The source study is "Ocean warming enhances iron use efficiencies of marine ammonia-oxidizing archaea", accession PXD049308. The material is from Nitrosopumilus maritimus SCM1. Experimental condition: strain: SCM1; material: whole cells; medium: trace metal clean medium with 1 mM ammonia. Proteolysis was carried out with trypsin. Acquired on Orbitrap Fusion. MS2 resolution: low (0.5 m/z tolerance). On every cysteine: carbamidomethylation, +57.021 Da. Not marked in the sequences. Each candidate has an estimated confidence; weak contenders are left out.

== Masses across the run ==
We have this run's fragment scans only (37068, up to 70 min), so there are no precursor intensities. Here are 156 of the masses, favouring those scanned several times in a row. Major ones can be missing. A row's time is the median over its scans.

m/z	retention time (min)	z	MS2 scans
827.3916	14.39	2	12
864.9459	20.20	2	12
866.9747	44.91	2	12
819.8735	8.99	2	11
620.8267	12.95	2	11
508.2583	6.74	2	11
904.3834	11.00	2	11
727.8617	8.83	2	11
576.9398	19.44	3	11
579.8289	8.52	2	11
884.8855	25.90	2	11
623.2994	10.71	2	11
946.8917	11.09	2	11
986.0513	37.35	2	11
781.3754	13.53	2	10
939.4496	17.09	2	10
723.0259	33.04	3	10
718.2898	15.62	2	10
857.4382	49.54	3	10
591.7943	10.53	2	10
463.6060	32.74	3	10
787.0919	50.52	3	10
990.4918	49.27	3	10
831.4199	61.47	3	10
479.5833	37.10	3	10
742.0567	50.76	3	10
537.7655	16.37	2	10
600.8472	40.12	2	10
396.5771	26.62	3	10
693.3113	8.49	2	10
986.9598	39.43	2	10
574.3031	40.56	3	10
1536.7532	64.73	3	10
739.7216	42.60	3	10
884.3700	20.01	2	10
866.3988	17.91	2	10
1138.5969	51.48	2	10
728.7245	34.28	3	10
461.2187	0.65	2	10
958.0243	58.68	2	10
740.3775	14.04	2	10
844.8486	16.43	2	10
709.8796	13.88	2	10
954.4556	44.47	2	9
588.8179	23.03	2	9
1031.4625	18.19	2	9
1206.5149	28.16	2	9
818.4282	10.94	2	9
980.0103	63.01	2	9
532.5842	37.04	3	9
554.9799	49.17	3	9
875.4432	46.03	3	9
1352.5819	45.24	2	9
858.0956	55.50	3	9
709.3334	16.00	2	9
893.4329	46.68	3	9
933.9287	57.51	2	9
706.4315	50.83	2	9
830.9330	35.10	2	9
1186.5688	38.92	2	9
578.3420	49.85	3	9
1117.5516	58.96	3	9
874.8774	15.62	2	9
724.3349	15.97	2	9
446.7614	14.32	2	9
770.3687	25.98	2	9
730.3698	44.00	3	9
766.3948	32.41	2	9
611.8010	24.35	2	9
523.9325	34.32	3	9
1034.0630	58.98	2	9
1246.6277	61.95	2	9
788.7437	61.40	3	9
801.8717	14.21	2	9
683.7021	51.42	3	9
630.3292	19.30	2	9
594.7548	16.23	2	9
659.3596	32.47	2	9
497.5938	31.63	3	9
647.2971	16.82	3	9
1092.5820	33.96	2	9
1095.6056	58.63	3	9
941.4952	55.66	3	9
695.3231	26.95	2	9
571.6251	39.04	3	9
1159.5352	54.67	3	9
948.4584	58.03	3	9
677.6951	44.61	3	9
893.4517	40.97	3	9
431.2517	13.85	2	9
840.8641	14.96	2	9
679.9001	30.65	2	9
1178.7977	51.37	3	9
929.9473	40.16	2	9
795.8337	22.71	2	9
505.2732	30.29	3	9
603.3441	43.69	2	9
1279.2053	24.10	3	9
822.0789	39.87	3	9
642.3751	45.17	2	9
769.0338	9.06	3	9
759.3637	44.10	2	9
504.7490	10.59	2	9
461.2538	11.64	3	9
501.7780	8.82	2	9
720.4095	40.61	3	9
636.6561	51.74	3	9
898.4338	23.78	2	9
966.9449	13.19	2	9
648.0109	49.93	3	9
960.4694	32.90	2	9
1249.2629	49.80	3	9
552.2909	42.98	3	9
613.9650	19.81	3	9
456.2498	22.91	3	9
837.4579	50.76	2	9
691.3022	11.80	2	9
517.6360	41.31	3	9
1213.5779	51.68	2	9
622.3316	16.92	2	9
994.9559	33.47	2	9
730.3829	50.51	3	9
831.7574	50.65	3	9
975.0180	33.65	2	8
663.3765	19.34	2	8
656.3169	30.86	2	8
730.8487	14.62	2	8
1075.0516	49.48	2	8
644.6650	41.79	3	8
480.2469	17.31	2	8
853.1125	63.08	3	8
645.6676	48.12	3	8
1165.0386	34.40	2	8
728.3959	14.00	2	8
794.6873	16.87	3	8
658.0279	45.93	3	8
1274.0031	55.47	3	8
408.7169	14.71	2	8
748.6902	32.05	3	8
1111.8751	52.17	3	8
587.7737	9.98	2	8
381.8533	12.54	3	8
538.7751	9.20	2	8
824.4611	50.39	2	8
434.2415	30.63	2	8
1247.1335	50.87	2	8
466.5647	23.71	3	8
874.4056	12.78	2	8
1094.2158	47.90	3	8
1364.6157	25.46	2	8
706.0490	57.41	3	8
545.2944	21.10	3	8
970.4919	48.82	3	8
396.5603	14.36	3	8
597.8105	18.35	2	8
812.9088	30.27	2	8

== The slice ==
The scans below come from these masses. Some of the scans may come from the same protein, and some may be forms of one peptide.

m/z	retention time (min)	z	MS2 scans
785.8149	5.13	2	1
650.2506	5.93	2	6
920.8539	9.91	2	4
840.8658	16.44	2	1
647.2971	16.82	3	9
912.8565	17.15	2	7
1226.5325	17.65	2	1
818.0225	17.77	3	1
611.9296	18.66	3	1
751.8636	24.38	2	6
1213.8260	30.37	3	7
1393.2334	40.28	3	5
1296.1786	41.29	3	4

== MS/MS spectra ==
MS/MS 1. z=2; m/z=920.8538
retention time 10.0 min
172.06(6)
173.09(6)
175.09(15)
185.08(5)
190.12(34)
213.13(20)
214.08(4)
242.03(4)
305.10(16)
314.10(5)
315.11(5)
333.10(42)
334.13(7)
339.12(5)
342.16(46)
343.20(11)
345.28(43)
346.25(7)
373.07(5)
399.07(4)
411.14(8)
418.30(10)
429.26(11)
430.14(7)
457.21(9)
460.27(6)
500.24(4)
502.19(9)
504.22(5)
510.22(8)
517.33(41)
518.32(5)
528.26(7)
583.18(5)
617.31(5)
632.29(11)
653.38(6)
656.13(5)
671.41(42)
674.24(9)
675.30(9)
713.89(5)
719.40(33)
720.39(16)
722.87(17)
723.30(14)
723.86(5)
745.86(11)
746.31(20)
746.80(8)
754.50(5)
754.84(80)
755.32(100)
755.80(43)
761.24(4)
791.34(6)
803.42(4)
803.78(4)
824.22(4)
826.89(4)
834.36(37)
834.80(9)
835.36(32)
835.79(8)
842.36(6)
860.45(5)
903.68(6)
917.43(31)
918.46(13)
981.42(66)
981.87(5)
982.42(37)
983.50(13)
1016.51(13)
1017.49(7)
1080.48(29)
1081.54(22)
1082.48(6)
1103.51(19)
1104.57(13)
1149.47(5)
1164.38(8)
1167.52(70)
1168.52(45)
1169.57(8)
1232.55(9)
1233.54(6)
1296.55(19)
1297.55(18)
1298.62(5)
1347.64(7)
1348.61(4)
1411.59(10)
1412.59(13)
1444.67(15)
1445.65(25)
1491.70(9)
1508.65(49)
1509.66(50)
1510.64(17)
Best candidate: DGCPDESVM(ox)DSDGDGIR (very strong, 99%)
Ion assignments:
- 173.09: b2
- 175.09: y1
- 305.10: a3
- 315.11: b3-H2O
- 333.10: b3
- 345.28: y3
- 430.14: b4
- 460.27: y4
- 500.24: y5-NH3
- 517.33: y5
- 518.32: y5 iso1
- 632.29: y6
- 656.13: b6-H2O
- 674.24: b6
- 719.40: y7
- 720.39: y7 iso1
- 745.86: y14-H2O++
- 754.84: y14++
- 761.24: b7
- 834.36: y8
- 834.80: y15++
- 842.36: b8-H2O
- 860.45: b8
- 981.42: y9
- 1080.48: y10
- 1081.54: y10 iso1
- 1149.47: y11-H2O
- 1167.52: y11
- 1168.52: y11 iso1
- 1296.55: y12
- 1297.55: y12 iso1
- 1411.59: y13
- 1491.70: y14-NH3
- 1508.65: y14
- 1509.66: y14 iso1

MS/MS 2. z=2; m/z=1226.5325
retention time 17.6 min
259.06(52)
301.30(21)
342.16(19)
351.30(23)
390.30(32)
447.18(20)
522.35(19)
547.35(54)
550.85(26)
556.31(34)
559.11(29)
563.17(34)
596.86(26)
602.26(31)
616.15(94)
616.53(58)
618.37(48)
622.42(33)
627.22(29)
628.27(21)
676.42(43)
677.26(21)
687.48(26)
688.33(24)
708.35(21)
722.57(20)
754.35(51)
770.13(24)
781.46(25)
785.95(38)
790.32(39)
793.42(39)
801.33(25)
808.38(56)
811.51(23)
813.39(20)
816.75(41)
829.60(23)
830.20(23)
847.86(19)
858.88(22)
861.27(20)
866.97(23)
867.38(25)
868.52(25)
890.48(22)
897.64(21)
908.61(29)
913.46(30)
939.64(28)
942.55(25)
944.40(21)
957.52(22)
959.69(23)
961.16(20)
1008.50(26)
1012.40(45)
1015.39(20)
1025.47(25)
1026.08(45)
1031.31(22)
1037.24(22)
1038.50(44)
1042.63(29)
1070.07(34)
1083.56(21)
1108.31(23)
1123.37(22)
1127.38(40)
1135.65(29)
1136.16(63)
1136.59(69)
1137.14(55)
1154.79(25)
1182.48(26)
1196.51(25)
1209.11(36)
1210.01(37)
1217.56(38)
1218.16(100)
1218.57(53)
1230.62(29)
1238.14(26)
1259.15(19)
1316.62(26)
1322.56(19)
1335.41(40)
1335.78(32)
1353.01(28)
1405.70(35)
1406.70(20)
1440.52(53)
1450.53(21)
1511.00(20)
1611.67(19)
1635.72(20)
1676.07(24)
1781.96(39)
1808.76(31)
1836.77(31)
Best candidate: ESWNKYNDADGCPDIAPEQSR (strong, 90%)
Ion assignments:
- 390.30: y3
- 616.15: y5
- 627.22: b5-H2O
- 687.48: y6
- 708.35: y13++
- 790.32: b6-H2O
- 808.38: b6
- 1012.40: y9
- 1025.47: y18++
- 1037.24: b8
- 1108.31: b9
- 1217.56: prec-H2O++
- 1440.52: b12
- 1635.72: b14-NH3
- 1836.77: b16

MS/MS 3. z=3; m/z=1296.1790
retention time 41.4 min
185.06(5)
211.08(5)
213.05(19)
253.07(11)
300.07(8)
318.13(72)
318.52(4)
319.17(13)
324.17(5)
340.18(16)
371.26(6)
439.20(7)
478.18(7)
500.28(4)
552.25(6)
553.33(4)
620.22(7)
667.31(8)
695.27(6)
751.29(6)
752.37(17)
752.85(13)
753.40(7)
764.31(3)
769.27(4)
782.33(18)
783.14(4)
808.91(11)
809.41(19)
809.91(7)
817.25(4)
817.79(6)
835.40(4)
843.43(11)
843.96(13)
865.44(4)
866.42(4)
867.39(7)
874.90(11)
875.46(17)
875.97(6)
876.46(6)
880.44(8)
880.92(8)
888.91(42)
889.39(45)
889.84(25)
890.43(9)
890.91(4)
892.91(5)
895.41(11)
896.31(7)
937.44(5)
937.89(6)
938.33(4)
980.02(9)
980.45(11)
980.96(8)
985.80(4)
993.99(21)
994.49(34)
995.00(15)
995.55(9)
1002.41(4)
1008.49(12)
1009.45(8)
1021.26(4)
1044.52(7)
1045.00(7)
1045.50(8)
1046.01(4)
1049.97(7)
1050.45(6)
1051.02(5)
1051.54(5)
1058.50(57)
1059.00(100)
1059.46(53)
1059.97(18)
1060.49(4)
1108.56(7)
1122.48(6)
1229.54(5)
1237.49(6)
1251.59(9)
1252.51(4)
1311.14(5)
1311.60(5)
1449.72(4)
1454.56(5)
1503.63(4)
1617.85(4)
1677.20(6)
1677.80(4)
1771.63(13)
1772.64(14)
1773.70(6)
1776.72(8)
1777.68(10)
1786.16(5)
Best candidate: HDADLDDIINEHDLCPLEPEDYDGDNDTDGCPDS (very strong, 99%)
Ion assignments:
- 253.07: b2
- 300.07: y3-H2O
- 318.13: y3
- 324.17: b3
- 439.20: b4
- 478.18: y4
- 552.25: b5
- 667.31: b6
- 751.29: y7
- 752.37: b13++
- 764.31: b7-H2O
- 782.33: b7
- 783.14: b7 iso1
- 808.91: b14++
- 867.39: a8
- 888.91: b15++
- 895.41: b8
- 896.31: b8 iso1
- 937.44: b16++
- 980.45: y9
- 993.99: b17++
- 1008.49: b9
- 1009.45: b9 iso1
- 1058.50: b18++
- 1122.48: b10
- 1251.59: b11
- 1252.51: b11 iso1
- 1503.63: b13
- 1771.63: y16
- 1772.64: y16 iso1

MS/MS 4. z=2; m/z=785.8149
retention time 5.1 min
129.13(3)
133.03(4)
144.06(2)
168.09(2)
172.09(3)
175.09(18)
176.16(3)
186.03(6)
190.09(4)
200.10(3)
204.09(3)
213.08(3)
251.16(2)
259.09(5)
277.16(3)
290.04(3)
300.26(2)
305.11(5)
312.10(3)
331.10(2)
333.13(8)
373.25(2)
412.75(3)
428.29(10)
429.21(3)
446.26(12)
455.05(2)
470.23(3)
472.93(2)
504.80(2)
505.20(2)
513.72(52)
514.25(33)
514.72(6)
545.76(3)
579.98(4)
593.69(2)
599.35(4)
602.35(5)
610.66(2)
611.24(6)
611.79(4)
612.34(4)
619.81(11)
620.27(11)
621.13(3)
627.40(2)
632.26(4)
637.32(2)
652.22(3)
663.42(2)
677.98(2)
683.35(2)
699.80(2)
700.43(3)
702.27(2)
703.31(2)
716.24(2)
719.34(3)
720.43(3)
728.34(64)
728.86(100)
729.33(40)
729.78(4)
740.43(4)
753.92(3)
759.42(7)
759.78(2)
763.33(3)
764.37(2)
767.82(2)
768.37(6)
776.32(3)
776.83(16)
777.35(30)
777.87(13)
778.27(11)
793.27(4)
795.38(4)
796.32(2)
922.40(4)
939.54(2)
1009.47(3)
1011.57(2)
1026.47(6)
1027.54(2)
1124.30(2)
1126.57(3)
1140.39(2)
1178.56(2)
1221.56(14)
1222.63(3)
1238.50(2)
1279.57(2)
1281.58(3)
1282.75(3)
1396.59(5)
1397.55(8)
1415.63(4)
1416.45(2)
Best candidate: DGCPDSYGTGDRDR (very strong, 99%)
Ion assignments:
- 175.09: y1
- 305.11: a3
- 333.13: b3
- 428.29: y3-H2O
- 446.26: y3
- 513.72: y9++
- 620.27: y11++
- 632.26: b6
- 719.34: y6
- 728.34: y13++
- 759.42: y7-NH3
- 776.32: y7
- 776.83: prec-H2O++
- 795.38: b7
- 796.32: b7 iso1
- 922.40: y8-NH3
- 939.54: y8
- 1009.47: y9-NH3
- 1026.47: y9
- 1027.54: y9 iso1
- 1221.56: y11-NH3
- 1222.63: y11-NH3 iso1
- 1238.50: y11
- 1281.58: b12
- 1282.75: b12 iso1
- 1396.59: b13

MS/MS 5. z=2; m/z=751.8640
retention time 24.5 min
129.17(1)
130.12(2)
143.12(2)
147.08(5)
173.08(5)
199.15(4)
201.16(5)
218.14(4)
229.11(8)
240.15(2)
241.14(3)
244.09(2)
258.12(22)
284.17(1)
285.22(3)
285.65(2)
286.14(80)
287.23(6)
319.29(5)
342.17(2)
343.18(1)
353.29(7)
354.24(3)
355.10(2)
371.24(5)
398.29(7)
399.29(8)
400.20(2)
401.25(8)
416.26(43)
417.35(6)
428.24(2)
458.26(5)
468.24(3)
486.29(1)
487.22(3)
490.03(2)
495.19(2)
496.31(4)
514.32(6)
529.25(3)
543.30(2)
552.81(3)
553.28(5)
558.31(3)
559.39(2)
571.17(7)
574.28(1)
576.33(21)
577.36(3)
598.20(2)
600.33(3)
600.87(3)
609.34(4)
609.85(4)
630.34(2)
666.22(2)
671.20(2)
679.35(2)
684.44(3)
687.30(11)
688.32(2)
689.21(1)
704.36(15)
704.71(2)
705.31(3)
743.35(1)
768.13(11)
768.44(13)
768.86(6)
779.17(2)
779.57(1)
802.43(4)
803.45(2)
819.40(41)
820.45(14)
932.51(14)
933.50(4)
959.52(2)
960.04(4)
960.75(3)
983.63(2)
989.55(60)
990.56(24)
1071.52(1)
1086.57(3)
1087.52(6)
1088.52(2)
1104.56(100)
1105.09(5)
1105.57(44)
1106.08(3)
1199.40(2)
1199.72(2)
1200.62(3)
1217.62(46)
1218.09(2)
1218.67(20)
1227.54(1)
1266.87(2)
Best candidate: DGIIDGLDQCPTAK (very strong, 99%)
Ion assignments:
- 147.08: y1
- 173.08: b2
- 201.16: y2-NH3
- 218.14: y2
- 258.12: a3
- 286.14: b3
- 319.29: y3
- 371.24: a4
- 398.29: y4-H2O
- 401.25: y7-H2O++
- 416.26: y4
- 417.35: y4 iso1
- 496.31: b5-H2O
- 514.32: b5
- 543.30: a6
- 552.81: y10++
- 553.28: b6-H2O
- 558.31: y5-H2O
- 576.33: y5
- 577.36: y5 iso1
- 609.34: y11++
- 684.44: b7
- 687.30: y6-NH3
- 688.32: y6-NH3 iso1
- 704.36: y6
- 802.43: y7-NH3
- 803.45: y7-NH3 iso1
- 819.40: y7
- 820.45: y7 iso1
- 932.51: y8
- 933.50: y8 iso1
- 989.55: y9
- 990.56: y9 iso1
- 1086.57: y10-H2O
- 1104.56: y10
- 1200.62: y11-NH3
- 1217.62: y11

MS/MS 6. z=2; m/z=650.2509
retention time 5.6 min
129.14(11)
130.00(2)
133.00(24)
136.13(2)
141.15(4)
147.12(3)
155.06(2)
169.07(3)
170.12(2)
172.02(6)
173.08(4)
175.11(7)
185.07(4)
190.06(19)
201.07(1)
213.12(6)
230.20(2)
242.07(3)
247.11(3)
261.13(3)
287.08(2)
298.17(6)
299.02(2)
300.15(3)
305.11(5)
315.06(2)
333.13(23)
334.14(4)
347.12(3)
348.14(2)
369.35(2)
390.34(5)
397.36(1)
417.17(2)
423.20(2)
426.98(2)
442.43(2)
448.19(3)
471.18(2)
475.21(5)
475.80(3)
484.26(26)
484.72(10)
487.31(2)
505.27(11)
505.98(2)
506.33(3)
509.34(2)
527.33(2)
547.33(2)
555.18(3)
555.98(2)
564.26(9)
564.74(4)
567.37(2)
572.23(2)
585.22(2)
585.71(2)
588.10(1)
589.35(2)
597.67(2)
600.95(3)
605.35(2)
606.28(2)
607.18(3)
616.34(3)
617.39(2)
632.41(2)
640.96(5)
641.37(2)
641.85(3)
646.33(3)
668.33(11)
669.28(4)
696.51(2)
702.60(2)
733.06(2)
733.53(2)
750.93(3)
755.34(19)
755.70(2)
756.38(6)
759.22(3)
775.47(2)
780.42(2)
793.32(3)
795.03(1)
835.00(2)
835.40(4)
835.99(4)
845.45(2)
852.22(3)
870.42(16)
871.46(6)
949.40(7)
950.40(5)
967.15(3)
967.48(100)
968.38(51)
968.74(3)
Against scan 4, this peptide measures about 271.13 Da lighter. Recurring here: that scan's b3 and y1. Shifted by that mass: that scan's y6 to 448.19 (y4 here), y7 to 505.27 (y5 here), y8 to 668.33 (y6 here), y9 to 755.34 (y7 here), y11 to 967.48 (y9 here).
Best candidate: DGCPDSYGTGDR (very strong, 99%)
Ion assignments:
- 175.11: y1
- 305.11: a3
- 315.06: b3-H2O
- 333.13: b3
- 347.12: y3
- 448.19: y4
- 484.26: y9++
- 505.27: y5
- 564.26: y10++
- 668.33: y6
- 669.28: y6 iso1
- 755.34: y7
- 852.22: b8
- 870.42: y8
- 871.46: y8 iso1
- 949.40: y9-H2O
- 967.48: y9
- 968.38: y9 iso1

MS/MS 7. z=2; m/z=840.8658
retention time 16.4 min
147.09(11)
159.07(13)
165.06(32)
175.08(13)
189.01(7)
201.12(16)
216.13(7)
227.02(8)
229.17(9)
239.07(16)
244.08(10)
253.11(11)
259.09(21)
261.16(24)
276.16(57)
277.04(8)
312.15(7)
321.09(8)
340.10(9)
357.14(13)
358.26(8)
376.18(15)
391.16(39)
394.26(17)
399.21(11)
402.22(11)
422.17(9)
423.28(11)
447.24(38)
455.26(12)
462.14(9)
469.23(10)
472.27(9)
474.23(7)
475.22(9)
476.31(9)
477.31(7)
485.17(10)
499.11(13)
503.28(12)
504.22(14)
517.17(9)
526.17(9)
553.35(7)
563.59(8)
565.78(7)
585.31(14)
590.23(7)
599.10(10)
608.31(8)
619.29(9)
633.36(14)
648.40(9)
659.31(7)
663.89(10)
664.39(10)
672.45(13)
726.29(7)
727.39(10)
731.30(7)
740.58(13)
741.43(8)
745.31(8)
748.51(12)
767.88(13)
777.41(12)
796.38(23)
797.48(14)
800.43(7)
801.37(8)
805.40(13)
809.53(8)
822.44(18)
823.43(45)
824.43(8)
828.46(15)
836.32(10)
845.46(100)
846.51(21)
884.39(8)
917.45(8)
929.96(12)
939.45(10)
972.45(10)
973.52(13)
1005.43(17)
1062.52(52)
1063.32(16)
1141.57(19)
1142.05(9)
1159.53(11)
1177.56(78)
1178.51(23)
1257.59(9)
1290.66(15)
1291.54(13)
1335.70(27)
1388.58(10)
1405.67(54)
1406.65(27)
Best candidate: FQDLDGCPDSVADNK (very strong, 99%)
Ion assignments:
- 147.09: y1
- 259.09: b2-NH3
- 261.16: y2
- 276.16: b2
- 376.18: y3
- 391.16: b3
- 423.28: y8++
- 447.24: y4
- 476.31: a4
- 503.28: y9++
- 504.22: b4
- 619.29: b5
- 633.36: y6
- 648.40: a6
- 659.31: b6-NH3
- 731.30: y7-NH3
- 748.51: y7
- 836.32: b7
- 845.46: y8
- 846.51: y8 iso1
- 1005.43: y9
- 1062.52: y10
- 1063.32: y10 iso1
- 1159.53: y11-H2O
- 1177.56: y11
- 1178.51: y11 iso1
- 1290.66: y12
- 1291.54: y12 iso1
- 1388.58: y13-NH3
- 1405.67: y13
- 1406.65: y13 iso1

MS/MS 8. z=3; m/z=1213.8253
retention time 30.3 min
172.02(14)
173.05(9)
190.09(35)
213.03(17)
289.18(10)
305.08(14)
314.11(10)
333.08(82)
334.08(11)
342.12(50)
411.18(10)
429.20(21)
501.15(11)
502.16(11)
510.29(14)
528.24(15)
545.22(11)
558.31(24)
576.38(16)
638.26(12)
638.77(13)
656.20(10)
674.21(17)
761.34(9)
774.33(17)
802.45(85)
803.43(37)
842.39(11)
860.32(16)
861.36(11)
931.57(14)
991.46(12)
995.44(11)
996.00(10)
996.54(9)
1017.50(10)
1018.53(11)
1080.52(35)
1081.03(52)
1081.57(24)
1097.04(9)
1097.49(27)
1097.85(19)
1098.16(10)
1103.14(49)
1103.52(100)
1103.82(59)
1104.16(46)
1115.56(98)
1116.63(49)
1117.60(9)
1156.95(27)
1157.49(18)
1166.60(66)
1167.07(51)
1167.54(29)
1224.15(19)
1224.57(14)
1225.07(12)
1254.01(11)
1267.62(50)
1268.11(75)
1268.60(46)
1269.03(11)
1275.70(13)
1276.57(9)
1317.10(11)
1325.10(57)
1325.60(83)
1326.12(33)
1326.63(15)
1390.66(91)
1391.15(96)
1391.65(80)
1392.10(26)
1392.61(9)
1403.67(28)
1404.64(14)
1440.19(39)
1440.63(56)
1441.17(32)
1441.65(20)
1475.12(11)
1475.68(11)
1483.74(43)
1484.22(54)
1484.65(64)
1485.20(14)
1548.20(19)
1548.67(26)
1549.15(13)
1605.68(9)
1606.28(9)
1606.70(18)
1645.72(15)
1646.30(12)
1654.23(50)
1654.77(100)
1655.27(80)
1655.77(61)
Compared with scan 1, the neutral mass is about 1798.76 Da heavier. Shared peaks include scan 1's b3, b6, b7 and b8. Shifted by that mass, divided by the ion's charge: that scan's y14++ to 1654.23 (y29++ here).
Best candidate: DGCPDESVMDSDGDGIRDSLDQCPSEPETWNR (very strong, 99%)
Ion assignments:
- 289.18: y2
- 305.08: a3
- 333.08: b3
- 545.22: b5
- 558.31: y4-H2O or y9++
- 576.38: y4
- 656.20: b6-H2O
- 674.21: b6
- 761.34: b7
- 802.45: y6
- 803.43: y6 iso1
- 842.39: b8-H2O
- 860.32: b8
- 861.36: b8 iso1
- 931.57: y7
- 991.46: b9
- 995.44: y16++
- 1018.53: y8
- 1080.52: y18++
- 1097.49: y9-H2O or y29-H2O+++
- 1103.52: y29+++
- 1115.56: y9
- 1116.63: y9 iso1
- 1166.60: y20++
- 1224.15: y21++
- 1254.01: b23-H2O++
- 1267.62: y22++
- 1275.70: y10
- 1276.57: y10 iso1
- 1325.10: y23++
- 1390.66: y24++
- 1403.67: y11
- 1404.64: y11 iso1
- 1440.19: y25++
- 1483.74: y26++
- 1548.20: y27++
- 1605.68: y28++
- 1654.23: y29++

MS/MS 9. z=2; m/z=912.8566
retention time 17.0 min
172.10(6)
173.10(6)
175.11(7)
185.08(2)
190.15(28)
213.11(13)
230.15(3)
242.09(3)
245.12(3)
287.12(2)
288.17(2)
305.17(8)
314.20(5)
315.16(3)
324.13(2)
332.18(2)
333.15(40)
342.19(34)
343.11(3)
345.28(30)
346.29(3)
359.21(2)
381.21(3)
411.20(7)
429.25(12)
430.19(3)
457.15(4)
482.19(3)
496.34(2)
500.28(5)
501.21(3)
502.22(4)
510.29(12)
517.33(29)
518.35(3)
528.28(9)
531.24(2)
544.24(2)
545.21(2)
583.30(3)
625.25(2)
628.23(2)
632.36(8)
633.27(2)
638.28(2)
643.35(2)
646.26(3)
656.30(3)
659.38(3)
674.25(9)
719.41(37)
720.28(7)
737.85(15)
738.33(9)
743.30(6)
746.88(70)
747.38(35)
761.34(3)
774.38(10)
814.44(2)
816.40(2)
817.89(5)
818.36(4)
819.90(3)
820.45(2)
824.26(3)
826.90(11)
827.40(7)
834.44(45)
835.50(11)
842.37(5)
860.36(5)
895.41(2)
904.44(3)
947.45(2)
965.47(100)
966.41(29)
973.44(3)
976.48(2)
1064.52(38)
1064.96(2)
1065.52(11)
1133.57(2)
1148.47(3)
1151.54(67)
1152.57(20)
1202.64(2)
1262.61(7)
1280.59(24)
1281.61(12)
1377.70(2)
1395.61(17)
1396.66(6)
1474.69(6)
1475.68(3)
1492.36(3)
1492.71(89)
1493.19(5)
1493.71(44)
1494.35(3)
Against scan 1, the neutral mass is about 15.99 Da lighter. Recurring here: that scan's b7, b8, y1, y3, y5, y6, y7 and y8. Shifted by that mass: scan 1's y9 to 965.47, y10 to 1064.52, y11 to 1151.54, y12 to 1280.59, y13 to 1395.61.
Best candidate: DGCPDESVMDSDGDGIR (very strong, 99%)
Ion assignments:
- 173.10: b2
- 175.11: y1
- 305.17: a3
- 333.15: b3
- 345.28: y3
- 430.19: b4
- 500.28: y5-NH3
- 517.33: y5
- 518.35: y5 iso1
- 545.21: b5
- 632.36: y6
- 633.27: y6 iso1
- 646.26: a6
- 656.30: b6-H2O
- 674.25: b6
- 719.41: y7
- 720.28: y7 iso1
- 737.85: y14-H2O++
- 743.30: b7-H2O
- 746.88: y14++
- 761.34: b7
- 816.40: y8-H2O
- 826.90: y15++
- 834.44: y8
- 835.50: y8 iso1
- 842.37: b8-H2O
- 860.36: b8
- 947.45: y9-H2O
- 965.47: y9
- 966.41: y9 iso1
- 973.44: b9-H2O
- 1064.52: y10
- 1133.57: y11-H2O
- 1151.54: y11
- 1152.57: y11 iso1
- 1262.61: y12-H2O
- 1280.59: y12
- 1281.61: y12 iso1
- 1377.70: y13-H2O
- 1395.61: y13
- 1396.66: y13 iso1
- 1474.69: y14-H2O
- 1492.71: y14

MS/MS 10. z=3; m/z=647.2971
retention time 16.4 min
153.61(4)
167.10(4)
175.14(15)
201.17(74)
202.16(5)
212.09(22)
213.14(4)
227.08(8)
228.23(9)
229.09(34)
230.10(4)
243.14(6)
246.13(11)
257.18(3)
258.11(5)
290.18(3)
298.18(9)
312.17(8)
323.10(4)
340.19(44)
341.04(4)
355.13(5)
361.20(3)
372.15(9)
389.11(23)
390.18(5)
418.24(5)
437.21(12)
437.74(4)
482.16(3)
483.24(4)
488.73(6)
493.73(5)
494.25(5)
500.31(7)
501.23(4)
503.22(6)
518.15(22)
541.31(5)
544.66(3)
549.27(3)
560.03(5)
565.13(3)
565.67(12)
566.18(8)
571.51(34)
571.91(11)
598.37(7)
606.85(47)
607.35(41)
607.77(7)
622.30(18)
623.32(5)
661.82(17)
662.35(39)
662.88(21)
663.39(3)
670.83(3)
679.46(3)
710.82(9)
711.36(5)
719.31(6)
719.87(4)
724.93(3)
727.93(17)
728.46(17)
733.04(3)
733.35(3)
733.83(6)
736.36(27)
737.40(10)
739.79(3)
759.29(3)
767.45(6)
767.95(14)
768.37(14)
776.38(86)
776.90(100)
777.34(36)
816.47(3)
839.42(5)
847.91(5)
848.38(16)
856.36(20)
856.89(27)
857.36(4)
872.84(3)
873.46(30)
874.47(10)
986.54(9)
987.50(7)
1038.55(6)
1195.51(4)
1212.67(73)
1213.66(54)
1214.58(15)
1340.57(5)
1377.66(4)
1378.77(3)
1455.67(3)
Best candidate: DLCPNQPEIHNGFQDR (very strong, 99%)
Ion assignments:
- 175.14: y1
- 201.17: a2
- 229.09: b2
- 290.18: y2
- 361.20: a3
- 389.11: b3
- 390.18: b3 iso1
- 418.24: y3
- 437.21: y7++
- 493.73: y8++
- 518.15: y13+++
- 571.51: y14+++
- 606.85: y10++
- 622.30: y5
- 623.32: y5 iso1
- 661.82: y11-H2O++
- 670.83: y11++
- 711.36: b6-NH3
- 727.93: y12++
- 736.36: y6
- 737.40: y6 iso1
- 776.38: y13++
- 856.36: y14++ or y7-NH3
- 873.46: y7
- 874.47: y7 iso1
- 986.54: y8
- 987.50: y8 iso1
- 1212.67: y10
- 1213.66: y10 iso1
- 1340.57: y11

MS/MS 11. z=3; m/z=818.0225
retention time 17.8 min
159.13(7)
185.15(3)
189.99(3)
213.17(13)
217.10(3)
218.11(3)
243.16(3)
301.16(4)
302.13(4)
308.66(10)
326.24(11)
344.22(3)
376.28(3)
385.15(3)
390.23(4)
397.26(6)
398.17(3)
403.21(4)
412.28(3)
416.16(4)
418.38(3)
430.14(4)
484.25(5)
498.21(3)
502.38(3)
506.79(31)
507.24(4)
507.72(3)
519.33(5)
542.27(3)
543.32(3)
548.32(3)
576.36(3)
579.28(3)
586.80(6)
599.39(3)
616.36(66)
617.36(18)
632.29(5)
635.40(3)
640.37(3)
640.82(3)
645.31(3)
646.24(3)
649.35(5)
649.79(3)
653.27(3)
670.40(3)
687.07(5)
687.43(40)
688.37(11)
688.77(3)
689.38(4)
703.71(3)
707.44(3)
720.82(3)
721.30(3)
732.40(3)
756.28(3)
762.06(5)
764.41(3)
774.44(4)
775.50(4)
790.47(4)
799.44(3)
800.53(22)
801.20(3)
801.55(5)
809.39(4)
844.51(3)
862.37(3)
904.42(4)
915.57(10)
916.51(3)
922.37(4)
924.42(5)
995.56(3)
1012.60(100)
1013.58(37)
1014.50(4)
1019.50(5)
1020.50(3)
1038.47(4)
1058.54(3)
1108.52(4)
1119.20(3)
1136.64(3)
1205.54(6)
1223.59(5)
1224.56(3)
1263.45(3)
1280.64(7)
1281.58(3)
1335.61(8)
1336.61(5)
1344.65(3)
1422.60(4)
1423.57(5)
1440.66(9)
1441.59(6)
The same neutral mass as scan 2, in a different charge state and at about the same time. Recurring here: that scan's b9, b12, y3, y5, y6 and y9.
Best candidate: ESWNKYNDADGCPDIAPEQSR (very strong, 99%)
Ion assignments:
- 159.13: Imm-W
- 217.10: b2
- 308.66: y5++
- 390.23: y3
- 403.21: b3
- 506.79: y9++
- 519.33: y4
- 599.39: y5-NH3
- 616.36: y5
- 617.36: y5 iso1
- 640.82: b11++
- 645.31: b5
- 670.40: y6-NH3
- 687.43: y6
- 688.37: y6 iso1
- 720.82: b12++
- 790.47: b6-H2O
- 800.53: y7
- 915.57: y8
- 916.51: y8 iso1
- 995.56: y9-NH3
- 1012.60: y9
- 1013.58: y9 iso1
- 1019.50: b8-H2O
- 1108.52: b9
- 1205.54: b10-H2O
- 1223.59: b10
- 1224.56: b10 iso1
- 1280.64: b11
- 1281.58: b11 iso1
- 1344.65: y12
- 1422.60: b12-H2O
- 1440.66: b12
- 1441.59: b12 iso1

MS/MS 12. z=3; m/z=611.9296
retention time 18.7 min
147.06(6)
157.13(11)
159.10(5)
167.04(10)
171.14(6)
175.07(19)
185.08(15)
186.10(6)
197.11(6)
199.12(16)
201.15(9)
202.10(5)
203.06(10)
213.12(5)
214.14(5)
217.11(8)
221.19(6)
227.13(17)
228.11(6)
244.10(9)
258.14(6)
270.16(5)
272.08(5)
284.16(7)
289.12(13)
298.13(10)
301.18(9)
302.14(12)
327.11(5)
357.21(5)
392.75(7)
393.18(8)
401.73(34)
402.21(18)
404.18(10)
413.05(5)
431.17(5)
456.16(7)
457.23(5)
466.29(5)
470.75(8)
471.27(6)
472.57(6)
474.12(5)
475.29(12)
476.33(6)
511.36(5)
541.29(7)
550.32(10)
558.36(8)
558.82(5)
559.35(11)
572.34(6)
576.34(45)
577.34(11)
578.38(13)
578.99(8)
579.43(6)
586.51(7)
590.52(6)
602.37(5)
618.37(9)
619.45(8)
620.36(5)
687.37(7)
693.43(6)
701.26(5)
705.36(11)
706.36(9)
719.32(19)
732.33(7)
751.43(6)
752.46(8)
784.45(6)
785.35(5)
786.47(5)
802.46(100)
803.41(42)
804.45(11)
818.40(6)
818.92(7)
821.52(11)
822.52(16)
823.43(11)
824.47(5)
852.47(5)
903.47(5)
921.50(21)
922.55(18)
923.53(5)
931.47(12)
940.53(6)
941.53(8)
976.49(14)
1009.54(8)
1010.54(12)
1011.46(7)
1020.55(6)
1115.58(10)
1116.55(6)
Compared with scan 8, this peptide measures about 1805.69 Da lighter. Recurring here: that scan's y2, y4, y6, y7 and y9.
Best candidate: DSLDQCPSEPETWNR (very strong, 99%)
Ion assignments:
- 157.13: y1-H2O
- 159.10: Imm-W
- 175.07: y1 or a2
- 185.08: b2-H2O
- 203.06: b2
- 289.12: y2
- 298.13: b3-H2O
- 401.73: y6++
- 431.17: b4
- 466.29: y7++
- 475.29: y3
- 541.29: b5-H2O
- 558.36: y9++ or y4-H2O
- 559.35: b5
- 576.34: y4
- 577.34: y4 iso1
- 687.37: y5-H2O
- 701.26: b6-H2O
- 705.36: y5
- 719.32: b6
- 784.45: y6-H2O
- 802.46: y6
- 803.41: y6 iso1
- 821.52: b14-H2O++
- 903.47: b8
- 931.47: y7
- 1115.58: y9
- 1116.55: y9 iso1

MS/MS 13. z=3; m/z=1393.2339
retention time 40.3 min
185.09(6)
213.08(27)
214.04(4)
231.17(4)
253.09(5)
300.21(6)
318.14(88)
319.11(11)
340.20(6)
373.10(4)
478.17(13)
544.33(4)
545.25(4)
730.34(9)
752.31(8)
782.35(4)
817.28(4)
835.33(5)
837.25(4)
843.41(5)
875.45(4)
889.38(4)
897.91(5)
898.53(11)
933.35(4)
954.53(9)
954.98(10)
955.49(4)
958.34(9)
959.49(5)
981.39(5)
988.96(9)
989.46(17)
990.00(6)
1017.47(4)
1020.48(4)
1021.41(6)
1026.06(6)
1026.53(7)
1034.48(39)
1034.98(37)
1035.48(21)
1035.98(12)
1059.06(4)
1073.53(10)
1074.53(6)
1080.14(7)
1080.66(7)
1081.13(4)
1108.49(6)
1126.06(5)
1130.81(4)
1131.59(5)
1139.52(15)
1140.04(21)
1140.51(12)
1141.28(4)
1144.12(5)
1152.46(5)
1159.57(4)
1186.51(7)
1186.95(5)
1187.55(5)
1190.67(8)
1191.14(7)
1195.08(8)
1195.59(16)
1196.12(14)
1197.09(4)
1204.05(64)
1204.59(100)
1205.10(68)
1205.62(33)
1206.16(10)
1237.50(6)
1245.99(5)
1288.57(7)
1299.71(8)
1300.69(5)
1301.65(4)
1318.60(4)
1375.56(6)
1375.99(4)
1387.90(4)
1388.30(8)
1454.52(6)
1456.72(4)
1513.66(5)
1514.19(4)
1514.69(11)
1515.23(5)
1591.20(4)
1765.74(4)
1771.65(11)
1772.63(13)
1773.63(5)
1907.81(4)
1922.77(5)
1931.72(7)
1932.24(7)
Compared with scan 3, the neutral mass is about 291.16 Da heavier. Recurring here: that scan's y3, y4 and y16. Moved by the same mass: that scan's b2 to 544.33 (b4 here), b4 to 730.34 (b6 here), b5 to 843.41 (b7 here), b6 to 958.34 (b8 here), b7 to 1073.53 (b9 here).
Best candidate: YKHDADLDDIINEHDLCPLEPEDYDGDNDTDGCPDS (strong, 90%)
Ion assignments:
- 300.21: y3-H2O
- 318.14: y3
- 478.17: y4
- 544.33: b4
- 730.34: b6
- 843.41: b7
- 897.91: b15++
- 954.53: b16++
- 958.34: b8
- 959.49: b8 iso1
- 1034.48: b17++
- 1073.53: b9
- 1074.53: b9 iso1
- 1139.52: b19++
- 1152.46: y11
- 1186.51: b10
- 1204.05: b20++
- 1299.71: b11
- 1300.69: b11 iso1
- 1318.60: y23++
- 1513.66: b25++
- 1514.69: a13
- 1771.65: y16
- 1772.63: y16 iso1
- 1907.81: b16

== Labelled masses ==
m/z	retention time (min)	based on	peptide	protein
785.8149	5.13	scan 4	DGCPDSYGTGDRDR	AAA ATPase containing von Willebrand factor type A (VWA) domain (A9A4X0)
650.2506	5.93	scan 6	DGCPDSYGTGDR	AAA ATPase containing von Willebrand factor type A (VWA) domain (A9A4X0)
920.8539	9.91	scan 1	DGCPDESVM(ox)DSDGDGIR	AAA ATPase containing von Willebrand factor type A (VWA) domain (A9A4X0)
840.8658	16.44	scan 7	FQDLDGCPDSVADNK	AAA ATPase containing von Willebrand factor type A (VWA) domain (A9A4X0)
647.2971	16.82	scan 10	DLCPNQPEIHNGFQDR	AAA ATPase containing von Willebrand factor type A (VWA) domain (A9A4X0)
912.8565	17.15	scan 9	DGCPDESVMDSDGDGIR	AAA ATPase containing von Willebrand factor type A (VWA) domain (A9A4X0)
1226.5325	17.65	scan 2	ESWNKYNDADGCPDIAPEQSR	AAA ATPase containing von Willebrand factor type A (VWA) domain (A9A4X0)
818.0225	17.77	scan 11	ESWNKYNDADGCPDIAPEQSR	AAA ATPase containing von Willebrand factor type A (VWA) domain (A9A4X0)
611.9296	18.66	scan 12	DSLDQCPSEPETWNR	AAA ATPase containing von Willebrand factor type A (VWA) domain (A9A4X0)
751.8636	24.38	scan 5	DGIIDGLDQCPTAK	AAA ATPase containing von Willebrand factor type A (VWA) domain (A9A4X0)
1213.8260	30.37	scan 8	DGCPDESVMDSDGDGIRDSLDQCPSEPETWNR	AAA ATPase containing von Willebrand factor type A (VWA) domain (A9A4X0)
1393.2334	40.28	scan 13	YKHDADLDDIINEHDLCPLEPEDYDGDNDTDGCPDS	AAA ATPase containing von Willebrand factor type A (VWA) domain (A9A4X0)
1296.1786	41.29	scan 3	HDADLDDIINEHDLCPLEPEDYDGDNDTDGCPDS	AAA ATPase containing von Willebrand factor type A (VWA) domain (A9A4X0)

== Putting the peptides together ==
- Scans 1, 2, 3, 4, 5, 6, 7, 8, 9, 10, 11, 12 and 13: 11 peptides of AAA ATPase containing von Willebrand factor type A (VWA) domain (Nmar_1528, A9A4X0). These scans cover residues 341-384, 434-465, 543-557 and 736-792 of its 792 residues.